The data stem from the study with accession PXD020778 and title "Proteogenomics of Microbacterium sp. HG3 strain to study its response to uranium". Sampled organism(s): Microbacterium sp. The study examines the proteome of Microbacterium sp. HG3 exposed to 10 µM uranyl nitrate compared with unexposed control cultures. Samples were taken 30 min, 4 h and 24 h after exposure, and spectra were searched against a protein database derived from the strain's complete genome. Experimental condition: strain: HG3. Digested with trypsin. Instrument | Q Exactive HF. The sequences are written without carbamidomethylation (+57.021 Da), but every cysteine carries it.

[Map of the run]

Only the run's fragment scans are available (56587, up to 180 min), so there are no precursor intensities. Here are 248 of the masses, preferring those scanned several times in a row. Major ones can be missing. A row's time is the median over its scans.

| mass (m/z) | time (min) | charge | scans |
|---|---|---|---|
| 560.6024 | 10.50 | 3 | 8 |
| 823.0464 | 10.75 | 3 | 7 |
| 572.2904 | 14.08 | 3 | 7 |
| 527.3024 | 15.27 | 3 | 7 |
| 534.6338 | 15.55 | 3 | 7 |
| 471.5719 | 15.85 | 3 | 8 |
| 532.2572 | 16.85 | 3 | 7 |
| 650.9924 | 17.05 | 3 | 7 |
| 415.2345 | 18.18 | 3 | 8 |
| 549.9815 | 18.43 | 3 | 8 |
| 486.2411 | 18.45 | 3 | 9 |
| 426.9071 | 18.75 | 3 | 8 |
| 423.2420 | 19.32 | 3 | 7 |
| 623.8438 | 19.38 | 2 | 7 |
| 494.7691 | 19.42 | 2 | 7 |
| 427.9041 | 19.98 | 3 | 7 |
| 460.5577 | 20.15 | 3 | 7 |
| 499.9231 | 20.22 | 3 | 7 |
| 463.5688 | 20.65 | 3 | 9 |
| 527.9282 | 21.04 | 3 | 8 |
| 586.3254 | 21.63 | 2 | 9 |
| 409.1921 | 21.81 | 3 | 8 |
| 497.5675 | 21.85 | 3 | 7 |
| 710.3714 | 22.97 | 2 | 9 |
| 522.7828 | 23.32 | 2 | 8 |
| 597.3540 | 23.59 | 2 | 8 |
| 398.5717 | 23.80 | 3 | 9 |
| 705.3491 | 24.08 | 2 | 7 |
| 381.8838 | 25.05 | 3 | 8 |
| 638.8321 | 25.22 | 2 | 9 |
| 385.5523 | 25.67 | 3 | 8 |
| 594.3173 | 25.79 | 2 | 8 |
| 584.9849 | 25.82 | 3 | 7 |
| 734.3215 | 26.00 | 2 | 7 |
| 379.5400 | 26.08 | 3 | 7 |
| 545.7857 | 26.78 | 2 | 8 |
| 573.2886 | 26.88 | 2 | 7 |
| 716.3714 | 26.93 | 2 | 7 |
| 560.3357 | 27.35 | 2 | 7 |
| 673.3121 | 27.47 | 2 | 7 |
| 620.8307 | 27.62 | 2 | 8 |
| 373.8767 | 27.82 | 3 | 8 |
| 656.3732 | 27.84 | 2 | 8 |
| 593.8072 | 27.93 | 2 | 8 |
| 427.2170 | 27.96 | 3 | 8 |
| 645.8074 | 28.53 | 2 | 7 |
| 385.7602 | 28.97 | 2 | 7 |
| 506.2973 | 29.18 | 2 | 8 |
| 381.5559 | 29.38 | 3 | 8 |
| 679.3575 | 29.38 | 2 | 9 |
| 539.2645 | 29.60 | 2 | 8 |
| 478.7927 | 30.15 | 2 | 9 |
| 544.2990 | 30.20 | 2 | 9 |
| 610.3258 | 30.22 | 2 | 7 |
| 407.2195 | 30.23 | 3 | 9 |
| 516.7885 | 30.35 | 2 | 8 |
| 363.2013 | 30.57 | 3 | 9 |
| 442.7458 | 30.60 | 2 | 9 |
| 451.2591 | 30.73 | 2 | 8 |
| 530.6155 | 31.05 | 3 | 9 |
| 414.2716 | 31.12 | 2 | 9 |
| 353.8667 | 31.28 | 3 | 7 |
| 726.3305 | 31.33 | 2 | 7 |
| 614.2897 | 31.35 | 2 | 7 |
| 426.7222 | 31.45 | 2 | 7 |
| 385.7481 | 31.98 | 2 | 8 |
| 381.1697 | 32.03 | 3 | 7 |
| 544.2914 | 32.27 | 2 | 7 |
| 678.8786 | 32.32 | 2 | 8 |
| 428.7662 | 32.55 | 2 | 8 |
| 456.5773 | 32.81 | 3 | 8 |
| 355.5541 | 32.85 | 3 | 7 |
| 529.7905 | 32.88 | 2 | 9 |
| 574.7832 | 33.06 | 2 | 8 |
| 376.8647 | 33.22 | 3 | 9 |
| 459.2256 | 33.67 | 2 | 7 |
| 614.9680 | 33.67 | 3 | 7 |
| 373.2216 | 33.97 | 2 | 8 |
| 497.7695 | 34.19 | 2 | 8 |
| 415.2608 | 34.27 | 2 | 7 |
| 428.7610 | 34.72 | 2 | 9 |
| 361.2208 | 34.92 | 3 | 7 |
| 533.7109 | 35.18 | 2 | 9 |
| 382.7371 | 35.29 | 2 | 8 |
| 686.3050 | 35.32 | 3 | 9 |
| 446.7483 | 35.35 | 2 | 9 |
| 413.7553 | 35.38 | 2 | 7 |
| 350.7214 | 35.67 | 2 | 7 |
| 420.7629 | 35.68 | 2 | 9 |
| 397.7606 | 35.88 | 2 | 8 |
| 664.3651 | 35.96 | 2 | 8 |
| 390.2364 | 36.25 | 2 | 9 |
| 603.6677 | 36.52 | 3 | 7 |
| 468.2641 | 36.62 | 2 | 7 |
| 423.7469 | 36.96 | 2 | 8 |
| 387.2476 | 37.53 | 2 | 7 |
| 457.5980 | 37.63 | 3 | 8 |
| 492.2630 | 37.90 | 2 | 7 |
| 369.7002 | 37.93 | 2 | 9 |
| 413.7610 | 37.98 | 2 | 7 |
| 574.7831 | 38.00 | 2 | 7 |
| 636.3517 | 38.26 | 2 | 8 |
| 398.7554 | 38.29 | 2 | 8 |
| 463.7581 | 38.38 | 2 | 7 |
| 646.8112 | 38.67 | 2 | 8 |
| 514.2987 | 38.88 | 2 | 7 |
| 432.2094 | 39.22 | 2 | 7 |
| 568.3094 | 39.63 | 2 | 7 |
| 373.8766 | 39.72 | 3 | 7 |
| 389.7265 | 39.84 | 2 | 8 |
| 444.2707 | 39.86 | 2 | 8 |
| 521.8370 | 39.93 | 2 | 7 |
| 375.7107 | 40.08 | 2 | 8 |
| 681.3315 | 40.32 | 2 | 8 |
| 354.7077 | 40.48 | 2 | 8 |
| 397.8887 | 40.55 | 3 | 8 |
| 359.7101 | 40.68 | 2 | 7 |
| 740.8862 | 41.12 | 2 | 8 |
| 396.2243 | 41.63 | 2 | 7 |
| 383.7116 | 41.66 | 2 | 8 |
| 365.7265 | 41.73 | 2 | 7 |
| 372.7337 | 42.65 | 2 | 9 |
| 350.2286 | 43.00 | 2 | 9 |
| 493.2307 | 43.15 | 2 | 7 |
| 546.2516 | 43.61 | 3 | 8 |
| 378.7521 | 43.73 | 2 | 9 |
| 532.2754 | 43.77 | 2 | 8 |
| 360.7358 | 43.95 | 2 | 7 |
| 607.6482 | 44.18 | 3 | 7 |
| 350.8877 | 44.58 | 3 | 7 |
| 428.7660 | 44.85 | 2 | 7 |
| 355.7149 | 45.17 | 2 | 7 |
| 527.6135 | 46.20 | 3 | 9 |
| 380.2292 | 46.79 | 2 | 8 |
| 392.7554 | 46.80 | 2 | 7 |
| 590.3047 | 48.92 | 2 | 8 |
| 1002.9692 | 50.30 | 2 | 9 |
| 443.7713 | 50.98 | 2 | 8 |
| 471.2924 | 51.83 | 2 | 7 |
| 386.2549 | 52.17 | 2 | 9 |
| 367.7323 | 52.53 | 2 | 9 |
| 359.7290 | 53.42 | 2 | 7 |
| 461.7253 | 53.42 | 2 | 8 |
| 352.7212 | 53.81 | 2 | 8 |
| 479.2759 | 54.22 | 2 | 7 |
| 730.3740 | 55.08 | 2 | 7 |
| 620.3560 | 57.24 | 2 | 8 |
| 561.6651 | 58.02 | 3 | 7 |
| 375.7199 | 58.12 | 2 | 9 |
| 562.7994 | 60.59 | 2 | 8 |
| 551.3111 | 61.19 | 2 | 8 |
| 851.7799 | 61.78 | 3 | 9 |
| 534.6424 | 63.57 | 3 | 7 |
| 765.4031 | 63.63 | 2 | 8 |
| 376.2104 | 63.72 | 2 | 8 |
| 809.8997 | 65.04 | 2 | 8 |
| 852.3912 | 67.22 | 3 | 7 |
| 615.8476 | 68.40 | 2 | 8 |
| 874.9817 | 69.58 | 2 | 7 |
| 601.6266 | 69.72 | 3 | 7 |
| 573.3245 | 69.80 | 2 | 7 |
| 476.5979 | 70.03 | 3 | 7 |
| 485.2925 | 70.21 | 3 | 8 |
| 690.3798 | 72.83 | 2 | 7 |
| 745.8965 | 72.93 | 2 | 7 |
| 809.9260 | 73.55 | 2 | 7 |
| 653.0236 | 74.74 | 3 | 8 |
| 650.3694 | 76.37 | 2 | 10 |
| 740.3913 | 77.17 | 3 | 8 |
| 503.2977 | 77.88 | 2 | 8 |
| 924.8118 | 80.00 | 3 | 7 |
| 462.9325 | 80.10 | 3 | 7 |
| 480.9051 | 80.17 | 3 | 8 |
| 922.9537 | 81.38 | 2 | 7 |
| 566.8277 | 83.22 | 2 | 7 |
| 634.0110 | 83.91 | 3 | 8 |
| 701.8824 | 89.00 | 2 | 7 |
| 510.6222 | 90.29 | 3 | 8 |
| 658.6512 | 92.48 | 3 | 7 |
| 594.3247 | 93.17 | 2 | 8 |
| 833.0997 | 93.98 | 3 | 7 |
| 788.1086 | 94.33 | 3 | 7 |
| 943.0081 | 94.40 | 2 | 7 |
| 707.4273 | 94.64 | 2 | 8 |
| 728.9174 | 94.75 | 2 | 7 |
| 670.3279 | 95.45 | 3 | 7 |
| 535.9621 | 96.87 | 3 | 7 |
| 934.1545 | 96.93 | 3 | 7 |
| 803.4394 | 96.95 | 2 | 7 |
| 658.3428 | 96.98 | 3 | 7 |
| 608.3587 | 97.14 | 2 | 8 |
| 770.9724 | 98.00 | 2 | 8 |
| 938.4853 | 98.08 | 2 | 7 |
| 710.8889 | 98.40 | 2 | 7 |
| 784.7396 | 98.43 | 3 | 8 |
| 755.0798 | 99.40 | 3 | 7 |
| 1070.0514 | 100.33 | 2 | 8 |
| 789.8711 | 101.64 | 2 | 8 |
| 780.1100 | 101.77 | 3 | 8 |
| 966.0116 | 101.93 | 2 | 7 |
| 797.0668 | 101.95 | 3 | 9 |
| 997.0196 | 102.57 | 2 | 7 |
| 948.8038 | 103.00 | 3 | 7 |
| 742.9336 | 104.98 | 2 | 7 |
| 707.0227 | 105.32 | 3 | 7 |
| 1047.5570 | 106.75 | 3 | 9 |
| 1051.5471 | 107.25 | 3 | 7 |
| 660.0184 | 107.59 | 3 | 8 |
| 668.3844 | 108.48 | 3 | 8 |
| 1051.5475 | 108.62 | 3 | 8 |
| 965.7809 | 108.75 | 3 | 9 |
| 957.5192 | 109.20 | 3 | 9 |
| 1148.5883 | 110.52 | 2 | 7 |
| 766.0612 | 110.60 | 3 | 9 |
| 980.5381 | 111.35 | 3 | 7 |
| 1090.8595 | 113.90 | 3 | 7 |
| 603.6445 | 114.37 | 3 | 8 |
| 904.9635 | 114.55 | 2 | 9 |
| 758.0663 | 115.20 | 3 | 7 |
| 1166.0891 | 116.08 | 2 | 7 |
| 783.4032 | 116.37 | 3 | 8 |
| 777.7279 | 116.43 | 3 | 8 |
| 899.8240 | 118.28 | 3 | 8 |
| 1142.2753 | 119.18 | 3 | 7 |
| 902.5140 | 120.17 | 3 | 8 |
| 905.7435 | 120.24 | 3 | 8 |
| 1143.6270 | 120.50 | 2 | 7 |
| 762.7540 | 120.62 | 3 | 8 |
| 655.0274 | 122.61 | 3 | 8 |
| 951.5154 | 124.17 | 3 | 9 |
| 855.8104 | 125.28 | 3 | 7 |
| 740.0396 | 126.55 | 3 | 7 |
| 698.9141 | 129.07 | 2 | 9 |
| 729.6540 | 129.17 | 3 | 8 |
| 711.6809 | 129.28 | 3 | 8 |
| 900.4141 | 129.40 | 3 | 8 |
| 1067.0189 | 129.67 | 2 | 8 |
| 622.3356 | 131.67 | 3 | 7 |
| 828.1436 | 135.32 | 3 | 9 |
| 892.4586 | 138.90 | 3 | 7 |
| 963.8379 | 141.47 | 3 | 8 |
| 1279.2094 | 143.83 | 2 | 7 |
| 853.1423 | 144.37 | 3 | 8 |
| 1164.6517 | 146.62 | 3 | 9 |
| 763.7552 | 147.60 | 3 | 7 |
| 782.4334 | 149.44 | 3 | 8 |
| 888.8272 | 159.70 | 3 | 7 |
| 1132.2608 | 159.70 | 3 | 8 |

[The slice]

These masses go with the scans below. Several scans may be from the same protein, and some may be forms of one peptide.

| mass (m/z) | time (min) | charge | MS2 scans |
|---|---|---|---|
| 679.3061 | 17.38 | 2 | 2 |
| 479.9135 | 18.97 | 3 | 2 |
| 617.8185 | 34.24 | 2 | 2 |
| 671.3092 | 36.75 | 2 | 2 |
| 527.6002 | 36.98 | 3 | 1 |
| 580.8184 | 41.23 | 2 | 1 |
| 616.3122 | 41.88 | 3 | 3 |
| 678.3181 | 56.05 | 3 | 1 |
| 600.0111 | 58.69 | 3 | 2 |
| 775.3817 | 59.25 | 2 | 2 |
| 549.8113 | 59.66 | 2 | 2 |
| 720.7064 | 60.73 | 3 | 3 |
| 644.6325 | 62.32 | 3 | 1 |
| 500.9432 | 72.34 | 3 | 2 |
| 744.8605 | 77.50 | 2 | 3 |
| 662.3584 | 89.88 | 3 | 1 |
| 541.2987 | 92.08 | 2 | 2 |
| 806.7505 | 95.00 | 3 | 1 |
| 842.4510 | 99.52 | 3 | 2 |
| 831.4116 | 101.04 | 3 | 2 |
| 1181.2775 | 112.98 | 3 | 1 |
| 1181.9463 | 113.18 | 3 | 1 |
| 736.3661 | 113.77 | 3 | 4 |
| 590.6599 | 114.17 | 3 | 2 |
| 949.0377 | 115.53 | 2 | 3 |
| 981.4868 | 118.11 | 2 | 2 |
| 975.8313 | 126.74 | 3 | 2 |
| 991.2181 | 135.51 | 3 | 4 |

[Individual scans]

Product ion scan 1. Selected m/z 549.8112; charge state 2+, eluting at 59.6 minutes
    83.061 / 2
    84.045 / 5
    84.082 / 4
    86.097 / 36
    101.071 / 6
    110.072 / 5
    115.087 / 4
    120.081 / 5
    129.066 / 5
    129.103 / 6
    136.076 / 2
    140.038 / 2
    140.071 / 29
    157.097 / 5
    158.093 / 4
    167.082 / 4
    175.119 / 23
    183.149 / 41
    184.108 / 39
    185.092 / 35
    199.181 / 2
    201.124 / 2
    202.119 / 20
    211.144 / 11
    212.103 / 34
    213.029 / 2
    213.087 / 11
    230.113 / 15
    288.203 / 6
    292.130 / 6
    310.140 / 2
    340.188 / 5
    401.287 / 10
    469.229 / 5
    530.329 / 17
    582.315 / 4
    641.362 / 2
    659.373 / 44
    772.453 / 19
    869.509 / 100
Fragment assignments:
ion	m/z
y(1)	175.119
y(2)	288.203
y(3)	401.287
y(4)	530.329
y(5)	659.373
y(6)	772.453
y(7)	869.509
b(2)	230.113
y(1)-NH3	158.093
y(5)-H2O	641.362
b(2)-H2O	212.103
b(2)-NH3	213.087
b(3)-NH3	310.140
a(1)	101.071
a(2)	202.119
internal-PI-CO	183.149
internal-PI	211.144
internal-PIE	340.188
internal-PIEE	469.229
internal-PIEEI	582.315
imm E-H2O	84.045
imm L/I	86.097
Assignment: QTPIEEIIR
Reliability: almost certain

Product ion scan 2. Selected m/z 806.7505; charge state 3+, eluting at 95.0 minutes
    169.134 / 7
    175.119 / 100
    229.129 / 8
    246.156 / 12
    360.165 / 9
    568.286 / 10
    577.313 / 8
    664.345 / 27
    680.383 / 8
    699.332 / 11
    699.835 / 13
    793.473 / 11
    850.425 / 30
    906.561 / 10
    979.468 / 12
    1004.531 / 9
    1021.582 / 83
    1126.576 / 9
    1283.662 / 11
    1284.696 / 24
Fragment assignments:
ion	m/z
y(1)	175.119
y(2)	246.156
y(5)	577.313
y(6)	664.345
y(7)	850.425
y(8)	979.468
y(9)++	568.286
y(11)++	699.332
b(6)	680.383
b(7)	793.473
b(8)	906.561
b(9)	1021.582
b(11)	1283.662
y(2)-NH3	229.129
y(11)++ M+1	699.835
Assignment: RPVAQQLIDFDREWSSLMAR
Reliability: almost certain

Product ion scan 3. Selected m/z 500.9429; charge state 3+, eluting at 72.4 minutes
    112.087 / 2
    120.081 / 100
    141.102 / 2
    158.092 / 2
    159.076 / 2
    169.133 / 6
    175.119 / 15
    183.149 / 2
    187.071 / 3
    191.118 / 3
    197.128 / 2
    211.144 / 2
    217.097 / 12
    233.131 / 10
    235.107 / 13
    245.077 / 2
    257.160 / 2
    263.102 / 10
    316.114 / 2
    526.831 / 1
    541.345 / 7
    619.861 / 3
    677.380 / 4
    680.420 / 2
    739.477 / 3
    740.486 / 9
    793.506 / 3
Fragment assignments:
ion	m/z
y(1)	175.119
y(5)	541.345
y(9)++	526.831
y(11)++	619.861
y(12)++	677.380
b(2)	263.102
y(1)-NH3	158.092
y(2)-NH3	257.160
y(6)-NH3	680.420
y(7)-NH3	793.506
a(2)	235.107
internal-DA-CO	159.076
internal-PV-CO	169.133
internal-DA	187.071
internal-PV	197.128
internal-DE	245.077
internal-ADE	316.114
imm R-NH3	112.087
imm F	120.081
Assignment: FDADELLRPVAVR
Reliability: highly likely

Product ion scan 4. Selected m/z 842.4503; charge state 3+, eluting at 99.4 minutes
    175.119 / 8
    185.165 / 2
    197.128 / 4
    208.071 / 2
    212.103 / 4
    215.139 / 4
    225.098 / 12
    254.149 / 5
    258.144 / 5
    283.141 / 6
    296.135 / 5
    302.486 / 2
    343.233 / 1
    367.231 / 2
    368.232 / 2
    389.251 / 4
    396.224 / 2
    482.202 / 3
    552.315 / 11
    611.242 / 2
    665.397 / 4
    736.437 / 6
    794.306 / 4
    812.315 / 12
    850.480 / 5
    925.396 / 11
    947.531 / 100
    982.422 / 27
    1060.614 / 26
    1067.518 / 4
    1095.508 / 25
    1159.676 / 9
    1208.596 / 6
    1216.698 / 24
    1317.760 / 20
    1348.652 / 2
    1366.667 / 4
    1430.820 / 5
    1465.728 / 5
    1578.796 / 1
Fragment assignments:
ion	m/z
y(1)	175.119
y(3)	389.251
y(4)	552.315
y(5)	665.397
y(6)	736.437
y(7)	850.480
y(8)	947.531
y(9)	1060.614
y(10)	1159.676
y(11)	1216.698
y(12)	1317.760
y(13)	1430.820
b(2)	225.098
b(3)	296.135
b(5)	482.202
b(6)	611.242
b(8)	812.315
b(9)	925.396
b(10)	982.422
b(11)	1095.508
b(12)	1208.596
b(14)	1366.667
b(15)	1465.728
b(16)	1578.796
b(8)-H2O	794.306
b(14)-H2O	1348.652
a(11)	1067.518
internal-LT-H2O	197.128
internal-PN	212.103
internal-LT	215.139
internal-TGV	258.144
internal-PNA	283.141
internal-GVLP	367.231
internal-LPNA	396.224
Assignment: SHAADESNIGLLTGVLPNAIYTIR
Reliability: almost certain

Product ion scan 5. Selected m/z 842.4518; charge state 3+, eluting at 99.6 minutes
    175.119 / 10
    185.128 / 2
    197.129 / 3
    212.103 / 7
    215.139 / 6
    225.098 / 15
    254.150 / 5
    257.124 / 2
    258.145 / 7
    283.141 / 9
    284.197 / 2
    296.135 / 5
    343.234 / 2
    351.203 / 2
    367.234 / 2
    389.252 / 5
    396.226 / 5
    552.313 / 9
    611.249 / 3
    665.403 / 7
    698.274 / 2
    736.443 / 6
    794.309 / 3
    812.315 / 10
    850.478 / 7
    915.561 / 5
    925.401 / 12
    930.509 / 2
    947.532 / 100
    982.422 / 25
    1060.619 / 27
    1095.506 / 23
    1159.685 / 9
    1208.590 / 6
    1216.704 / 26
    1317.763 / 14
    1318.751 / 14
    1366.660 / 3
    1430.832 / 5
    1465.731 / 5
Same precursor as scan 4 and at about the same time. The peaks in common include scan 4's y(5), y(7), y(8), y(9), y(10), y(11), y(12) and y(13).
Fragment assignments:
ion	m/z
y(1)	175.119
y(3)	389.252
y(4)	552.313
y(5)	665.403
y(7)	850.478
y(8)	947.532
y(9)	1060.619
y(10)	1159.685
y(11)	1216.704
y(12)	1317.763
y(13)	1430.832
b(2)	225.098
b(3)	296.135
b(7)	698.274
b(8)	812.315
b(9)	925.401
b(10)	982.422
b(11)	1095.506
b(12)	1208.590
b(14)	1366.660
b(15)	1465.731
y(8)-NH3	930.509
b(8)-H2O	794.309
internal-AI	185.128
internal-LT-H2O	197.129
internal-PN	212.103
internal-LT	215.139
internal-TGV	258.145
internal-PNA	283.141
internal-IGL	284.197
internal-GVLP	367.234
internal-LPNA	396.226
Assignment: SHAADESNIGLLTGVLPNAIYTIR
Reliability: almost certain

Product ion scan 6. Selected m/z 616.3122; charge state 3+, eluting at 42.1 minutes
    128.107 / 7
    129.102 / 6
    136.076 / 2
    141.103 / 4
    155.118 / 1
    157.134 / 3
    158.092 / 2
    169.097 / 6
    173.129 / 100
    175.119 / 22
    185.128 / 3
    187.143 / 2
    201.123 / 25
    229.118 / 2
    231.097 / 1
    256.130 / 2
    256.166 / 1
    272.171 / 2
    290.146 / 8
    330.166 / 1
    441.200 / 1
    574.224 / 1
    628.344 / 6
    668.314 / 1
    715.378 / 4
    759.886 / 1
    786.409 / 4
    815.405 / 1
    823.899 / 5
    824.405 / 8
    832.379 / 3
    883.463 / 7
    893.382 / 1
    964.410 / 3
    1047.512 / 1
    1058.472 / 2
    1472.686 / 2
Fragment assignments:
ion	m/z
y(1)	175.119
y(2)	290.146
y(7)	832.379
y(14)++	823.899
b(2)	201.123
b(3)	330.166
y(1)-NH3	158.092
a(2)	173.129
internal-VE	229.118
internal-ET	231.097
y(14)++ M+1	824.405
Assignment: TVETLDISRGEINEDR
Reliability: highly likely

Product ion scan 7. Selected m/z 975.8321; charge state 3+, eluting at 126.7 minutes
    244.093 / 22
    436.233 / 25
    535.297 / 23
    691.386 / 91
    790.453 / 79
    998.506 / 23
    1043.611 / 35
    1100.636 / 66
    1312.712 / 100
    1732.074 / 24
Fragment assignments:
ion	m/z
y(4)	436.233
y(5)	535.297
y(7)	691.386
y(8)	790.453
y(11)	1043.611
y(12)	1100.636
y(14)	1312.712
b(3)	244.093
b(10)	998.506
Assignment: GGEIQLTDALQVMAADPDGPGVVGVVFGGR
Reliability: highly likely

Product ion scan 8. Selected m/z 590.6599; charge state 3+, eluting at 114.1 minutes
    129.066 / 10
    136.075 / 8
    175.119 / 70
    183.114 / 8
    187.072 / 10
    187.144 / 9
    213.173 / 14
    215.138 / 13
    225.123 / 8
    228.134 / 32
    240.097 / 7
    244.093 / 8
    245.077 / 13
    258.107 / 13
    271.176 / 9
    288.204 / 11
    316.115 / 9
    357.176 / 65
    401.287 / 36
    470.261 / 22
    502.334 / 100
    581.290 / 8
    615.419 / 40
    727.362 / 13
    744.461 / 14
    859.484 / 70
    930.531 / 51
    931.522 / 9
Fragment assignments:
ion	m/z
y(1)	175.119
y(2)	288.204
y(3)	401.287
y(4)	502.334
y(5)	615.419
y(6)	744.461
y(7)	859.484
y(8)	930.531
b(2)	228.134
b(3)	357.176
b(4)	470.261
b(6)	727.362
y(2)-NH3	271.176
b(5)-H2O	581.290
internal-AD	187.072
internal-IT-CO	187.144
internal-IT	215.138
internal-EQ-H2O	240.097
internal-NE	244.093
internal-DE	245.077
internal-EQ	258.107
internal-ADE	316.115
Assignment: LNEIEQIADEITIIR
Reliability: almost certain

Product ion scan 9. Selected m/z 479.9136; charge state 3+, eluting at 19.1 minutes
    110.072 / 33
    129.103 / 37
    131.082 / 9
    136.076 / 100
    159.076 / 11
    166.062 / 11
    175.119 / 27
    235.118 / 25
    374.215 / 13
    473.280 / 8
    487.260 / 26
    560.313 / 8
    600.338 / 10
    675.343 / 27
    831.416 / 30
Fragment assignments:
ion	m/z
y(1)	175.119
y(3)	374.215
y(4)	473.280
y(5)	560.313
y(6)	675.343
b(5)	487.260
b(6)	600.338
internal-TG-CO	131.082
internal-TG	159.076
imm Y	136.076
Assignment: AKTGEIYDSVQAR
Reliability: highly likely

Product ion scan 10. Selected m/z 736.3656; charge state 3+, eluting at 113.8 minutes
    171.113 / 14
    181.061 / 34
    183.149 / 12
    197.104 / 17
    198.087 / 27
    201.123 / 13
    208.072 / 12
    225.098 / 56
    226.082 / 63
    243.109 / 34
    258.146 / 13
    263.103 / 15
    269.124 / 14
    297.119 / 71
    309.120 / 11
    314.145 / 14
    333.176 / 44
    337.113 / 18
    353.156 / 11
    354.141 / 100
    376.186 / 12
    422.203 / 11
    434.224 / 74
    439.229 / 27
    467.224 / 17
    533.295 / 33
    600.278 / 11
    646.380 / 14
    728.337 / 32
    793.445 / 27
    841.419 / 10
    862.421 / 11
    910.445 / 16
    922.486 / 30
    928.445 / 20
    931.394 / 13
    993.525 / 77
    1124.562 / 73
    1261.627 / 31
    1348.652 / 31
Fragment assignments:
ion	m/z
y(3)	333.176
y(4)	434.224
y(5)	533.295
y(6)	646.380
y(7)	793.445
y(8)	922.486
y(9)	993.525
y(10)	1124.562
y(11)	1261.627
y(12)	1348.652
y(15)++	862.421
b(2)	243.109
b(3)	314.145
y(2)-H2O	258.146
y(16)-NH3++	910.445
b(2)-H2O	225.098
b(2)-NH3	226.082
b(3)-NH3	297.119
b(4)-H2O	353.156
b(4)-NH3	354.141
b(5)-NH3	467.224
b(7)-H2O	728.337
b(8)-H2O	841.419
b(9)-H2O	928.445
internal-GI	171.113
internal-IS	201.123
internal-FD	263.103
internal-IFD	376.186
Assignment: QNAGIFDISHMAEFLVTGEK
Reliability: almost certain

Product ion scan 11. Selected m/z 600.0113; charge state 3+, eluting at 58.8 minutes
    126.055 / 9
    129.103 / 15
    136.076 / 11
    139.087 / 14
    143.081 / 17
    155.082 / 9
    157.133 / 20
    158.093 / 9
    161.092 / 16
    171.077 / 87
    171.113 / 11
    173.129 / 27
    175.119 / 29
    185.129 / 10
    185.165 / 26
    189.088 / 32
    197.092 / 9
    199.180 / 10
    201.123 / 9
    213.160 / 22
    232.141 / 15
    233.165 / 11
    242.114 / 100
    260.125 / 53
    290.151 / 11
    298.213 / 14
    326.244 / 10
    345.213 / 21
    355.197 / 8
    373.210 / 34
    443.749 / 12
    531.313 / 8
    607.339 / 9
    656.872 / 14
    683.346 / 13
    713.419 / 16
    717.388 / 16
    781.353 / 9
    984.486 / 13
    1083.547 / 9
Fragment assignments:
ion	m/z
y(1)	175.119
y(8)++	443.749
y(11)++	607.339
y(12)++	656.872
b(2)	189.088
b(3)	260.125
b(4)	373.210
y(1)-NH3	158.093
y(9)-NH3	984.486
y(10)-NH3	1083.547
b(2)-H2O	171.077
b(3)-H2O	242.114
b(4)-H2O	355.197
a(2)	161.092
a(4)	345.213
internal-AI-CO	157.133
internal-AI	185.129
internal-IV-CO	185.165
internal-IV	213.160
internal-AII	298.213
internal-IIV	326.244
Assignment: STAIIVLVDAQTGRPTR
Reliability: almost certain

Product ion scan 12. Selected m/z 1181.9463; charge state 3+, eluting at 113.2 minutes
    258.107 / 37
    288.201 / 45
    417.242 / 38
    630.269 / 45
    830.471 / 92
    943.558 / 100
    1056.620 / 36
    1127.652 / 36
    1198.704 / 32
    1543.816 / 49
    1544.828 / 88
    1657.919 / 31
Fragment assignments:
ion	m/z
y(2)	288.201
y(3)	417.242
y(7)	830.471
y(8)	943.558
y(9)	1056.620
y(10)	1127.652
y(11)	1198.704
y(14)	1543.816
b(7)	630.269
internal-EQ	258.107
y(14) M+1	1544.828
Assignment: ADSVDAALAASAGDKSVEQVISEEAAIIGEKVELR via the M+2 peak
Reliability: about even
Close rivals: ADSVDAALAASAGDKSVEQ[+0.9840]VISEEAAIIGEKVELR via the M+1 peak, less likely

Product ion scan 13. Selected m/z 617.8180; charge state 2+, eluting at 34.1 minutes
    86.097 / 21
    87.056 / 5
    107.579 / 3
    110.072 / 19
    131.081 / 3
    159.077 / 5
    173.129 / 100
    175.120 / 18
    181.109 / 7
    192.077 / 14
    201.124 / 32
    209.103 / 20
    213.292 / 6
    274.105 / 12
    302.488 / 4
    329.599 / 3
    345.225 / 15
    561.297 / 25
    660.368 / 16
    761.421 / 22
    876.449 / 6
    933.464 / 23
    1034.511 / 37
Fragment assignments:
ion	m/z
y(1)	175.120
y(3)	345.225
y(5)	561.297
y(6)	660.368
y(7)	761.421
y(8)	876.449
y(9)	933.464
y(10)	1034.511
b(2)	201.124
a(2)	173.129
internal-TG-CO	131.081
internal-TG	159.077
internal-TGD	274.105
imm L/I	86.097
Assignment: SLTGDTVTDVAR
Reliability: almost certain

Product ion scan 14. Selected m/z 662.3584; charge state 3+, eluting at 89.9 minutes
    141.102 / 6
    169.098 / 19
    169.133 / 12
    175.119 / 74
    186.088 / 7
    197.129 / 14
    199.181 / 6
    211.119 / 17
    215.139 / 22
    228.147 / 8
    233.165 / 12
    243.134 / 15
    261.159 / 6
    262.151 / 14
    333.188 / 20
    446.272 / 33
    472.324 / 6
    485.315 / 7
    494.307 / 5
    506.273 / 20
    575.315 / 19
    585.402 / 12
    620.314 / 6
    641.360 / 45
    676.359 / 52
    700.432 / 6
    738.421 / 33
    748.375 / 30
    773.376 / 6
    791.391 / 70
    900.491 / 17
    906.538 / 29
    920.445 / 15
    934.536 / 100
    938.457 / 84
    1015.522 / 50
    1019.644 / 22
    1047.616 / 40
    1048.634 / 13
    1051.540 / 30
Fragment assignments:
ion	m/z
y(1)	175.119
y(2)	262.151
y(3)	333.188
y(4)	446.272
y(5)	575.315
y(6)	676.359
y(7)	791.391
y(8)	938.457
y(9)	1051.540
b(2)	243.134
b(5)	641.360
b(6)	738.421
b(8)	934.536
b(9)	1047.616
y(7)-H2O	773.376
y(8)-H2O	920.445
b(4)-H2O	494.307
a(2)	215.139
a(8)	906.538
internal-PV-CO	169.133
internal-PV	197.129
internal-IF-CO	233.165
internal-IF	261.159
Assignment: ELRLEPPVIFDTELASR
Reliability: highly likely

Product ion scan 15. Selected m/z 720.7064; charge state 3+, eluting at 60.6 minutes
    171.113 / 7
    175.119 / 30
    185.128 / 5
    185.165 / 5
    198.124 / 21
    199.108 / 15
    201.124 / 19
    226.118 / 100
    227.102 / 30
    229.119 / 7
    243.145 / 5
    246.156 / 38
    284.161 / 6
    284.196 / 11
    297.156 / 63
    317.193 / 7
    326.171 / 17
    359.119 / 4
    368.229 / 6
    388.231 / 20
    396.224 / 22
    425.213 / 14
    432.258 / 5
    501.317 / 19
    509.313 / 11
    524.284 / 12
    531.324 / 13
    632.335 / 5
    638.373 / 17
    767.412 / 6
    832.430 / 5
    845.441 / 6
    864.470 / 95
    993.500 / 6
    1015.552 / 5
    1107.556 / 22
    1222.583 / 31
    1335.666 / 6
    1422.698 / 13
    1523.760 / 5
Fragment assignments:
ion	m/z
y(1)	175.119
y(2)	246.156
y(3)	317.193
y(4)	388.231
y(5)	501.317
y(6)	638.373
y(7)	767.412
y(8)	864.470
y(10)	1107.556
y(11)	1222.583
y(12)	1335.666
y(13)	1422.698
b(3)	226.118
b(5)	425.213
b(6)	524.284
a(3)	198.124
internal-AV	171.113
internal-LA	185.128
internal-EP-CO	199.108
internal-SI	201.124
internal-EP	227.102
internal-ID	229.119
internal-AVL	284.196
internal-APQ	297.156
internal-DNE	359.119
internal-PQAV	396.224
Assignment: GAPQAVLTSIDNEPEHLAAAR
Reliability: almost certain

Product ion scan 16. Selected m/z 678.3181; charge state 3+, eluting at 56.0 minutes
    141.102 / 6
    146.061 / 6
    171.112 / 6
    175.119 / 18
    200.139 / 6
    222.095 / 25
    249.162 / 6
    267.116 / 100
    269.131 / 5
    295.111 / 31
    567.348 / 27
Fragment assignments:
ion	m/z
y(1)	175.119
y(4)	567.348
b(2)	295.111
a(2)	267.116
internal-LG	171.112
Assignment: MYIDLGEVAEDDDHRVR
Reliability: about even

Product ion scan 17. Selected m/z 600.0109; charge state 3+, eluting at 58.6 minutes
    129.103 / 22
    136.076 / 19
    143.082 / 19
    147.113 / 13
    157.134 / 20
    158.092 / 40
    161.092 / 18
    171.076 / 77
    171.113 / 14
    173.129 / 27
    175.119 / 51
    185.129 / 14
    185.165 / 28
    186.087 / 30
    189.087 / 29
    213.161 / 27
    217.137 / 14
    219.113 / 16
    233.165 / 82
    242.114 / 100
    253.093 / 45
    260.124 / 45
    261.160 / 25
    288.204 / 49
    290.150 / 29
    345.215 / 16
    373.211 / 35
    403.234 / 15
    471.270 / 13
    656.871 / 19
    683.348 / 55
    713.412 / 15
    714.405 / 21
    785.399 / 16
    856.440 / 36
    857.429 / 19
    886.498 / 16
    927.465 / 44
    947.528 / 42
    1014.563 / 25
Same precursor as scan 11 and at about the same time. The peaks in common include scan 11's b(2), b(3), b(4), y(1) and y(12)++.
Fragment assignments:
ion	m/z
y(1)	175.119
y(8)	886.498
y(12)++	656.871
b(2)	189.087
b(3)	260.124
b(4)	373.211
b(14)++	713.412
y(1)-NH3	158.092
b(2)-H2O	171.076
b(3)-H2O	242.114
a(2)	161.092
a(4)	345.215
Assignment: STAIIVLVDAQTGRPTR
Reliability: highly likely
Apparently also in the isolation window: FAALIPDGAPAR, 2+, precursor 599.83. Ions: b(2) 219.113, b(3) 290.150, b(4) 403.234, y(5) 471.270, y(7) 683.348

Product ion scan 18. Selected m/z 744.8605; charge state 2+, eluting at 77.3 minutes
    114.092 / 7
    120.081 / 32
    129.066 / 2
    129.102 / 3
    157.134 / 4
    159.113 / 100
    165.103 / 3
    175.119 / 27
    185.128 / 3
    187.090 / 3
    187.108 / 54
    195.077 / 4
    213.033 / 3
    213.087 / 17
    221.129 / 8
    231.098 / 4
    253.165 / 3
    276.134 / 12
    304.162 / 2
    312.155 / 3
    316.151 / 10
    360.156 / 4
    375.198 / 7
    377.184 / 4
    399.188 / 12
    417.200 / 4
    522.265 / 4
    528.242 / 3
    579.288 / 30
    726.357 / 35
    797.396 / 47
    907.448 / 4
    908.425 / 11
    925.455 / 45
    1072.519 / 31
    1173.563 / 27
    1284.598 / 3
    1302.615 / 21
Fragment assignments:
ion	m/z
y(1)	175.119
y(2)	304.162
y(3)	375.198
y(4)	522.265
y(5)	579.288
y(6)	726.357
y(7)	797.396
y(8)	925.455
y(9)	1072.519
y(10)	1173.563
y(11)	1302.615
b(2)	187.108
b(3)	316.151
b(4)	417.200
y(8)-H2O	907.448
y(8)-NH3	908.425
y(11)-H2O	1284.598
b(4)-H2O	399.188
a(2)	159.113
internal-ET-H2O	213.087
internal-ET	231.098
internal-FQ	276.134
internal-TFQ	377.184
imm F	120.081
Assignment: SVETFQAFGFAER
Reliability: almost certain

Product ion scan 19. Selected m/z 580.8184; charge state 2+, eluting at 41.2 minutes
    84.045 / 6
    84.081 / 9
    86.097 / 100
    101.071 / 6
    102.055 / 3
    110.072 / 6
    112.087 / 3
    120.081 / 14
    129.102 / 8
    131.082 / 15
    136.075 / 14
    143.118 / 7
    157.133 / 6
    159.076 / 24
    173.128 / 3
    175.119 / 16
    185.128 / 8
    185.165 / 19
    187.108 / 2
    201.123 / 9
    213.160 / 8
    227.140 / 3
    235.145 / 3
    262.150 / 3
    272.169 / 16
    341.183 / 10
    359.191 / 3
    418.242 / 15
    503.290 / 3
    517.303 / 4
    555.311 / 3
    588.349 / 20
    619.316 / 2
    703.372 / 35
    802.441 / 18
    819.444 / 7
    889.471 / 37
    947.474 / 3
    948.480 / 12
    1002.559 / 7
Fragment assignments:
ion	m/z
y(1)	175.119
y(2)	262.150
y(4)	418.242
y(5)	517.303
y(6)	588.349
y(7)	703.372
y(8)	802.441
y(9)	889.471
y(10)	1002.559
b(2)	159.076
b(4)	359.191
b(4)-H2O	341.183
a(2)	131.082
internal-AL-CO	157.133
internal-LS-CO	173.128
internal-AL	185.128
internal-SV	187.108
internal-LS	201.123
imm L/I	86.097
imm R-NH3	112.087
Assignment: SALSVDAVGVSR
Reliability: almost certain

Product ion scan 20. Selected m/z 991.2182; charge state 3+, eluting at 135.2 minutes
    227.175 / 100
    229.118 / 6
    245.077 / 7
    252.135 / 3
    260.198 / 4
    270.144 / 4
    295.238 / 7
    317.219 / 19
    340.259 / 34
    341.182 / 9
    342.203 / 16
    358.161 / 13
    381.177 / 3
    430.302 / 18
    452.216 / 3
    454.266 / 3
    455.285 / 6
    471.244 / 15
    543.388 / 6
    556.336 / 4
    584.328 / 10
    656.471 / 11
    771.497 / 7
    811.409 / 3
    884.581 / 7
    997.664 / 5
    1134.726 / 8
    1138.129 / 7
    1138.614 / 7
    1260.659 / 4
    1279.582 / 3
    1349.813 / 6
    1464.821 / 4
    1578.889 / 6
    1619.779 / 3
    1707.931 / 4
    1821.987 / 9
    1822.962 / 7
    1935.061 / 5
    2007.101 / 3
Fragment assignments:
ion	m/z
y(2)	260.198
y(3)	317.219
y(4)	430.302
y(5)	543.388
y(6)	656.471
y(7)	771.497
y(8)	884.581
y(9)	997.664
y(10)	1134.726
y(12)	1349.813
y(14)	1578.889
y(15)	1707.931
y(16)	1821.987
y(17)	1935.061
y(21)++	1138.129
b(2)	227.175
b(3)	340.259
internal-LD	229.118
internal-DE	245.077
internal-PTA-H2O	252.135
internal-PTA	270.144
internal-PTAA	341.182
internal-ILD	342.203
internal-LDE	358.161
internal-PTAAL	454.266
internal-LILD	455.285
internal-ILDE	471.244
Assignment: LLILDEPTAALNENDSQHLLDLILGLK
Reliability: almost certain

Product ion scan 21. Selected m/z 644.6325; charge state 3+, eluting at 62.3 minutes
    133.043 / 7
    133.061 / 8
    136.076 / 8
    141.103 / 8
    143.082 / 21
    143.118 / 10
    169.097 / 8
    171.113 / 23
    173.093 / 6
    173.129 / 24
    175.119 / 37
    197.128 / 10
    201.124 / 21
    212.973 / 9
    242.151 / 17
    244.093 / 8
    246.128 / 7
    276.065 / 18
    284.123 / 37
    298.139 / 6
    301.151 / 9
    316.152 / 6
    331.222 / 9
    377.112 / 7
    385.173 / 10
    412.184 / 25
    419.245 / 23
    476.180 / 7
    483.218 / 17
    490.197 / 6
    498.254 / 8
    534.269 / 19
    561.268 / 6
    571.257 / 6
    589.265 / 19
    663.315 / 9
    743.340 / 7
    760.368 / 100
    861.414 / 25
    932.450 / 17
Fragment assignments:
ion	m/z
y(1)	175.119
y(3)	419.245
y(4)	534.269
y(5)	663.315
y(6)	760.368
y(7)	861.414
y(8)	932.450
b(2)	201.124
b(3)	316.152
b(4)	476.180
b(5)	589.265
y(6)-NH3	743.340
b(3)-H2O	298.139
b(5)-H2O	571.257
a(2)	173.129
a(5)	561.268
internal-PA-CO	141.103
internal-PA	169.097
internal-AT	173.093
internal-DQ	244.093
internal-DC	276.065
internal-PAD	284.123
internal-QAT	301.151
internal-TDC	377.112
internal-PADQ	412.184
internal-PADQA	483.218
internal-TDCI	490.197
imm C(cam)	133.043
Assignment: VTDCIPADQATPEDLMR
Reliability: almost certain

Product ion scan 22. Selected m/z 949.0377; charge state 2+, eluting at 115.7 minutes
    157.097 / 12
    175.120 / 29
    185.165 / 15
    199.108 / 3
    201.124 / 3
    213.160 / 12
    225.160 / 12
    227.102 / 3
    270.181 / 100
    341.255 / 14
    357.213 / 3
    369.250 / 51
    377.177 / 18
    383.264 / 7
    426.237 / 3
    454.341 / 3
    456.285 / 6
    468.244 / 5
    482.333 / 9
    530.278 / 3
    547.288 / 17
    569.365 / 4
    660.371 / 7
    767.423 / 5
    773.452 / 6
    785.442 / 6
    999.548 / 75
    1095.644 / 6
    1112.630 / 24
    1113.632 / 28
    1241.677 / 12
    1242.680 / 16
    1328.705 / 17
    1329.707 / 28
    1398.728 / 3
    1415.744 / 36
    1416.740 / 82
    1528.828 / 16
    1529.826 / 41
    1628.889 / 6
Fragment assignments:
ion	m/z
y(1)	175.120
y(3)	377.177
y(5)	547.288
y(6)	660.371
y(7)	773.452
y(9)	999.548
y(10)	1112.630
y(11)	1241.677
y(12)	1328.705
y(13)	1415.744
y(14)	1528.828
b(2)	157.097
b(3)	270.181
b(4)	369.250
b(5)	482.333
b(6)	569.365
b(8)	785.442
y(13)-NH3	1398.728
b(8)-H2O	767.423
a(4)	341.255
a(5)	454.341
internal-VI-CO	185.165
internal-PE-CO	199.108
internal-IS	201.124
internal-VI	213.160
internal-PE	227.102
y(10) M+1	1113.632
y(11) M+1	1242.680
Assignment: GVIVISSELPELLGISDR
Reliability: almost certain

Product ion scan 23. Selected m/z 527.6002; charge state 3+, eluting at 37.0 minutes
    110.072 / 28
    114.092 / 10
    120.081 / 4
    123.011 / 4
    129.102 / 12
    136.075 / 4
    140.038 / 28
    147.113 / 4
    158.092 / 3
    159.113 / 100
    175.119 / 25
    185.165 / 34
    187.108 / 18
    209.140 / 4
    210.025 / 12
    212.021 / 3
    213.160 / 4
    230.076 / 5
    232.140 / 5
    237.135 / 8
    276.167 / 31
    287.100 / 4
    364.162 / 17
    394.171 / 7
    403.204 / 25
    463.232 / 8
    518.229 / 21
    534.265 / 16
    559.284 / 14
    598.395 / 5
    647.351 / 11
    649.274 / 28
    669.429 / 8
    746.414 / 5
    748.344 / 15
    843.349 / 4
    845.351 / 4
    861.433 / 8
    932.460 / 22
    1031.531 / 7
Fragment assignments:
ion	m/z
y(1)	175.119
y(2)	232.140
y(4)	403.204
y(5)	518.229
y(6)	649.274
y(7)	748.344
y(9)	932.460
y(10)	1031.531
b(2)	187.108
y(1)-NH3	158.092
a(2)	159.113
internal-IV-CO	185.165
internal-HV-CO	209.140
internal-IV	213.160
internal-HV	237.135
internal-DGN	287.100
internal-PEH	364.162
internal-VPEH	463.232
internal-PEHVA	534.265
internal-PEHVAI	647.351
imm H	110.072
Assignment: SVPEHVAIVMDGNGR
Reliability: almost certain

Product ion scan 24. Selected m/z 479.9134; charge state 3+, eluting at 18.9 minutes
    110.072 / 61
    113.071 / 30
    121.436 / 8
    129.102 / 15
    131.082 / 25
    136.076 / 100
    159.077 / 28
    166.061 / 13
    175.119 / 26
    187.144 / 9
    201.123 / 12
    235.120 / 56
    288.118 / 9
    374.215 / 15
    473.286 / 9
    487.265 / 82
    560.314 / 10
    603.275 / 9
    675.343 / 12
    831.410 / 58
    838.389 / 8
The same precursor as scan 9 and at about the same time. The peaks in common include that scan's y(1), y(3), y(4), y(5) and y(6).
Fragment assignments:
ion	m/z
y(1)	175.119
y(3)	374.215
y(4)	473.286
y(5)	560.314
y(6)	675.343
b(5)-H2O++	235.120
internal-TGE	288.118
imm Y	136.076
Assignment: AKTGEIYDSVQAR
Reliability: highly likely

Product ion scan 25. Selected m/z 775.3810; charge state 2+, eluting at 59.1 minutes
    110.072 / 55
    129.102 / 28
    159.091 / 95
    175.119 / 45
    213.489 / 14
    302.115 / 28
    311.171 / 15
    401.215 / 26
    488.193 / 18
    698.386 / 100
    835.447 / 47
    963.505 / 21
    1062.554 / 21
Fragment assignments:
ion	m/z
y(1)	175.119
y(3)	401.215
y(6)	698.386
y(7)	835.447
y(8)	963.505
y(9)	1062.554
b(2)	302.115
b(3)	488.193
imm H	110.072
imm W	159.091
Assignment: DWWVQHPTVPER
Reliability: almost certain

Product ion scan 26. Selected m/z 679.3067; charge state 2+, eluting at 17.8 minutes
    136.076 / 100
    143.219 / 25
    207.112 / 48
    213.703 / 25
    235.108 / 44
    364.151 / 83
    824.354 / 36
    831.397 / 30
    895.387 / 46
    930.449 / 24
Fragment assignments:
ion	m/z
y(8)	824.354
y(9)	895.387
b(2)	235.108
b(3)	364.151
y(9)-CH4SO	831.397
a(2)	207.112
imm Y	136.076
Assignment: YAEVASAM[+15.9949]DAASR
Reliability: highly likely

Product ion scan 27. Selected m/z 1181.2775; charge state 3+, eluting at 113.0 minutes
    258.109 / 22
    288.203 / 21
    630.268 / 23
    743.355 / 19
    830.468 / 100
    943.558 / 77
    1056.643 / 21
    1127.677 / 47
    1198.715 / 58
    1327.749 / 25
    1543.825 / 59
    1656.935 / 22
Fragment assignments:
ion	m/z
y(2)	288.203
y(7)	830.468
y(8)	943.558
y(9)	1056.643
y(10)	1127.677
y(11)	1198.715
y(12)	1327.749
y(14)	1543.825
y(15)	1656.935
b(7)	630.268
b(8)	743.355
internal-EQ	258.109
Assignment: ADSVDAALAASAGDKSVEQVISEEAAIIGEKVELR
Reliability: highly likely

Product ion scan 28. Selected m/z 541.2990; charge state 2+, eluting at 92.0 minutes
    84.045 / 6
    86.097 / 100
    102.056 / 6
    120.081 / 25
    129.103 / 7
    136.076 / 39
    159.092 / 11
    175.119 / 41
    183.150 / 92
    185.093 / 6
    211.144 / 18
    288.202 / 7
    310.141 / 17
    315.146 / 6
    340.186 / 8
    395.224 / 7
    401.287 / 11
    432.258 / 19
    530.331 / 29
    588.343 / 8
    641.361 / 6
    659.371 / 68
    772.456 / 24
Against scan 1, the neutral mass is about 17.02 Da lighter. The peaks in common include scan 1's y(1), y(2), y(3), y(4), y(5) and y(6).
Fragment assignments:
ion	m/z
y(1)	175.119
y(2)	288.202
y(3)	401.287
y(4)	530.331
y(5)	659.371
y(6)	772.456
b(3)	310.141
y(5)-H2O	641.361
a(1)	84.045
a(2)	185.093
internal-PI-CO	183.150
internal-PI	211.144
internal-PIE	340.186
imm L/I	86.097
imm E	102.056
Assignment: [-17.0265]-QTPIEEIIR
Reliability: almost certain

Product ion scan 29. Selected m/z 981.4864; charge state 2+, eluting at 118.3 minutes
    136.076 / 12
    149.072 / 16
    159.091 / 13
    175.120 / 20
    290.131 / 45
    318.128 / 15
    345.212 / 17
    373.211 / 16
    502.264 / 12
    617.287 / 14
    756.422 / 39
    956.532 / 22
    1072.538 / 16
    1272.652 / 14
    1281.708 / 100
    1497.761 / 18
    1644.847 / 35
Fragment assignments:
ion	m/z
y(1)	175.120
y(4)	502.264
y(5)	617.287
y(8)	956.532
y(11)	1281.708
y(13)	1497.761
y(14)	1644.847
b(2)	318.128
a(2)	290.131
imm W	159.091
Assignment: WMFTDPDLLILDEPTR
Reliability: highly likely

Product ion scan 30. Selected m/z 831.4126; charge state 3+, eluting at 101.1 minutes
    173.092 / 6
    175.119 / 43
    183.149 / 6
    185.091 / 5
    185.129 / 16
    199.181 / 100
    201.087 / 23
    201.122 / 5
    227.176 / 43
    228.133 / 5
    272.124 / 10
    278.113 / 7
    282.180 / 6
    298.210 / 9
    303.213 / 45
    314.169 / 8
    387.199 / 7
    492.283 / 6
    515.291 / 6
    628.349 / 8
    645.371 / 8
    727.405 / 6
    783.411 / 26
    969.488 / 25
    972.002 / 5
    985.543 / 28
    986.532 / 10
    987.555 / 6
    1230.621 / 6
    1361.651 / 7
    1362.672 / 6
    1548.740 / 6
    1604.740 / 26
Fragment assignments:
ion	m/z
y(1)	175.119
y(2)	303.213
y(4)	515.291
y(7)	783.411
y(8)	969.488
y(11)	1361.651
y(13)	1604.740
b(2)	227.176
b(3)	298.210
a(2)	199.181
internal-AE-CO	173.092
internal-IA	185.129
internal-AE	201.087
internal-NI	228.133
internal-AEA	272.124
internal-YN	278.113
internal-IAE	314.169
Assignment: IIAEAYNIGWMNFWGPNPDKR
Reliability: almost certain

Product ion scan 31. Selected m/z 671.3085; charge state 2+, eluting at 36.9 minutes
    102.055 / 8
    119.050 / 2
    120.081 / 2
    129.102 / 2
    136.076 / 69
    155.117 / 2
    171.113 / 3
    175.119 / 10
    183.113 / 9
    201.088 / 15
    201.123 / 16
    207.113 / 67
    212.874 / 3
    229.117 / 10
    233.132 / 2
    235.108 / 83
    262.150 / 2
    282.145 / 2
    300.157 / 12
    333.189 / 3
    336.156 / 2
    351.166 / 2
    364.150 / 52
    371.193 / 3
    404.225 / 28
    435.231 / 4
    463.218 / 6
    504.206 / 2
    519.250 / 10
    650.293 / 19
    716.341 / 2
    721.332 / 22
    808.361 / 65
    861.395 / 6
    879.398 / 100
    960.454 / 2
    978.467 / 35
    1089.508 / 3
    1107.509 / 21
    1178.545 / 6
Relative to scan 26, the neutral mass is about 16.00 Da lighter. Recurring here: scan 26's b(2) and b(3). Moved by the same mass: that scan's y(8) to 808.361, y(9) to 879.398.
Fragment assignments:
ion	m/z
y(1)	175.119
y(2)	262.150
y(3)	333.189
y(4)	404.225
y(5)	519.250
y(6)	650.293
y(7)	721.332
y(8)	808.361
y(9)	879.398
y(10)	978.467
y(11)	1107.509
y(12)	1178.545
b(2)	235.108
b(3)	364.150
b(4)	463.218
y(9)-H2O	861.395
y(10)-H2O	960.454
y(11)-H2O	1089.508
a(2)	207.113
a(3)	336.156
internal-VA	171.113
internal-AE	201.088
internal-EV-CO	201.123
internal-EV	229.117
internal-AEV-H2O	282.145
internal-AEV	300.157
internal-AEVA	371.193
imm E	102.055
imm Y	136.076
Assignment: YAEVASAMDAASR
Reliability: almost certain

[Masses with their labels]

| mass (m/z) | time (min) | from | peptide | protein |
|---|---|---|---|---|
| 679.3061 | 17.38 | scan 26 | YAEVASAM[+15.9949]DAASR | - |
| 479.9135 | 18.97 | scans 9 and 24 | AKTGEIYDSVQAR | - |
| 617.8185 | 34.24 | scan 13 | SLTGDTVTDVAR | - |
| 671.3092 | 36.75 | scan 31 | YAEVASAMDAASR | - |
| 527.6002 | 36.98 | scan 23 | SVPEHVAIVMDGNGR | a variant or close relative of Isoprenyl transferase (A0AAJ5VDY4) |
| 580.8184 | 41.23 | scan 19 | SALSVDAVGVSR | Electron transfer flavoprotein subunit alpha/FixB family protein (A0AAD3X4F4) |
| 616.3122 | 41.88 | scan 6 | TVETLDISRGEINEDR | gguA |
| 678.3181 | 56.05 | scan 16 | MYIDLGEVAEDDDHRVR (uncertain) | a variant or close relative of 3-hydroxybenzoate 4-monooxygenase (A0AAD3ZYF2), if the peptide is right |
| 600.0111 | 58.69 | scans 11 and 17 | STAIIVLVDAQTGRPTR | - |
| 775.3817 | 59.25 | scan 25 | DWWVQHPTVPER | gguA |
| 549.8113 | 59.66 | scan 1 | QTPIEEIIR | 3-hydroxybenzoate 4-monooxygenase (A0AAD3ZYF2) |
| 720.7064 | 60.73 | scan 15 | GAPQAVLTSIDNEPEHLAAAR | Class I SAM-dependent methyltransferase (A0AAJ5SHE0) |
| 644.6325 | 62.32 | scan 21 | VTDCIPADQATPEDLMR | gguA |
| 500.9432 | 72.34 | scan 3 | FDADELLRPVAVR | - |
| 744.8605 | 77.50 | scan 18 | SVETFQAFGFAER | 3-hydroxybenzoate 4-monooxygenase (A0AAD3ZYF2) |
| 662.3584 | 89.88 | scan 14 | ELRLEPPVIFDTELASR | - |
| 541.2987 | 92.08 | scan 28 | [-17.0265]-QTPIEEIIR | 3-hydroxybenzoate 4-monooxygenase (A0AAD3ZYF2) |
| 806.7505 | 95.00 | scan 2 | RPVAQQLIDFDREWSSLMAR | 3-hydroxybenzoate 4-monooxygenase (A0AAD3ZYF2) |
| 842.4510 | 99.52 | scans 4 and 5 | SHAADESNIGLLTGVLPNAIYTIR | - |
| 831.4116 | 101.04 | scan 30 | IIAEAYNIGWMNFWGPNPDKR | 3-hydroxybenzoate 4-monooxygenase (A0AAD3ZYF2) |
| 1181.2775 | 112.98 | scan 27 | ADSVDAALAASAGDKSVEQVISEEAAIIGEKVELR | - |
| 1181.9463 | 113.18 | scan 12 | ADSVDAALAASAGDKSVEQVISEEAAIIGEKVELR via the M+2 peak (uncertain) | - |
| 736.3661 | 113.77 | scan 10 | QNAGIFDISHMAEFLVTGEK | - |
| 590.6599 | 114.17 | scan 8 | LNEIEQIADEITIIR | gguA |
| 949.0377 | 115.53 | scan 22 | GVIVISSELPELLGISDR | gguA |
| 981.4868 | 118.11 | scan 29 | WMFTDPDLLILDEPTR | gguA |
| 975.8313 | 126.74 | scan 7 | GGEIQLTDALQVMAADPDGPGVVGVVFGGR | - |
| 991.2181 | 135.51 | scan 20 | LLILDEPTAALNENDSQHLLDLILGLK | gguA |

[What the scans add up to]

- Scans 1, 2, 18, 28 and 30: 4 peptides of 3-hydroxybenzoate 4-monooxygenase (F6W70_14600, A0AAD3ZYF2, Microbacterium maritypicum). These scans cover residues 81-114, 286-294 and 392-411 of its 623 residues. Scan 16 may belong here too.
- Scans 6, 8, 20, 21, 22, 25 and 29: 7 peptides of Sugar ABC transporter ATP-binding protein (gguA, A0ACD4BAS7, Microbacterium maritypicum). These scans cover residues 164-190, 203-217, 221-236, 266-277, 422-437, 460-477 and 486-502 of its 513 residues.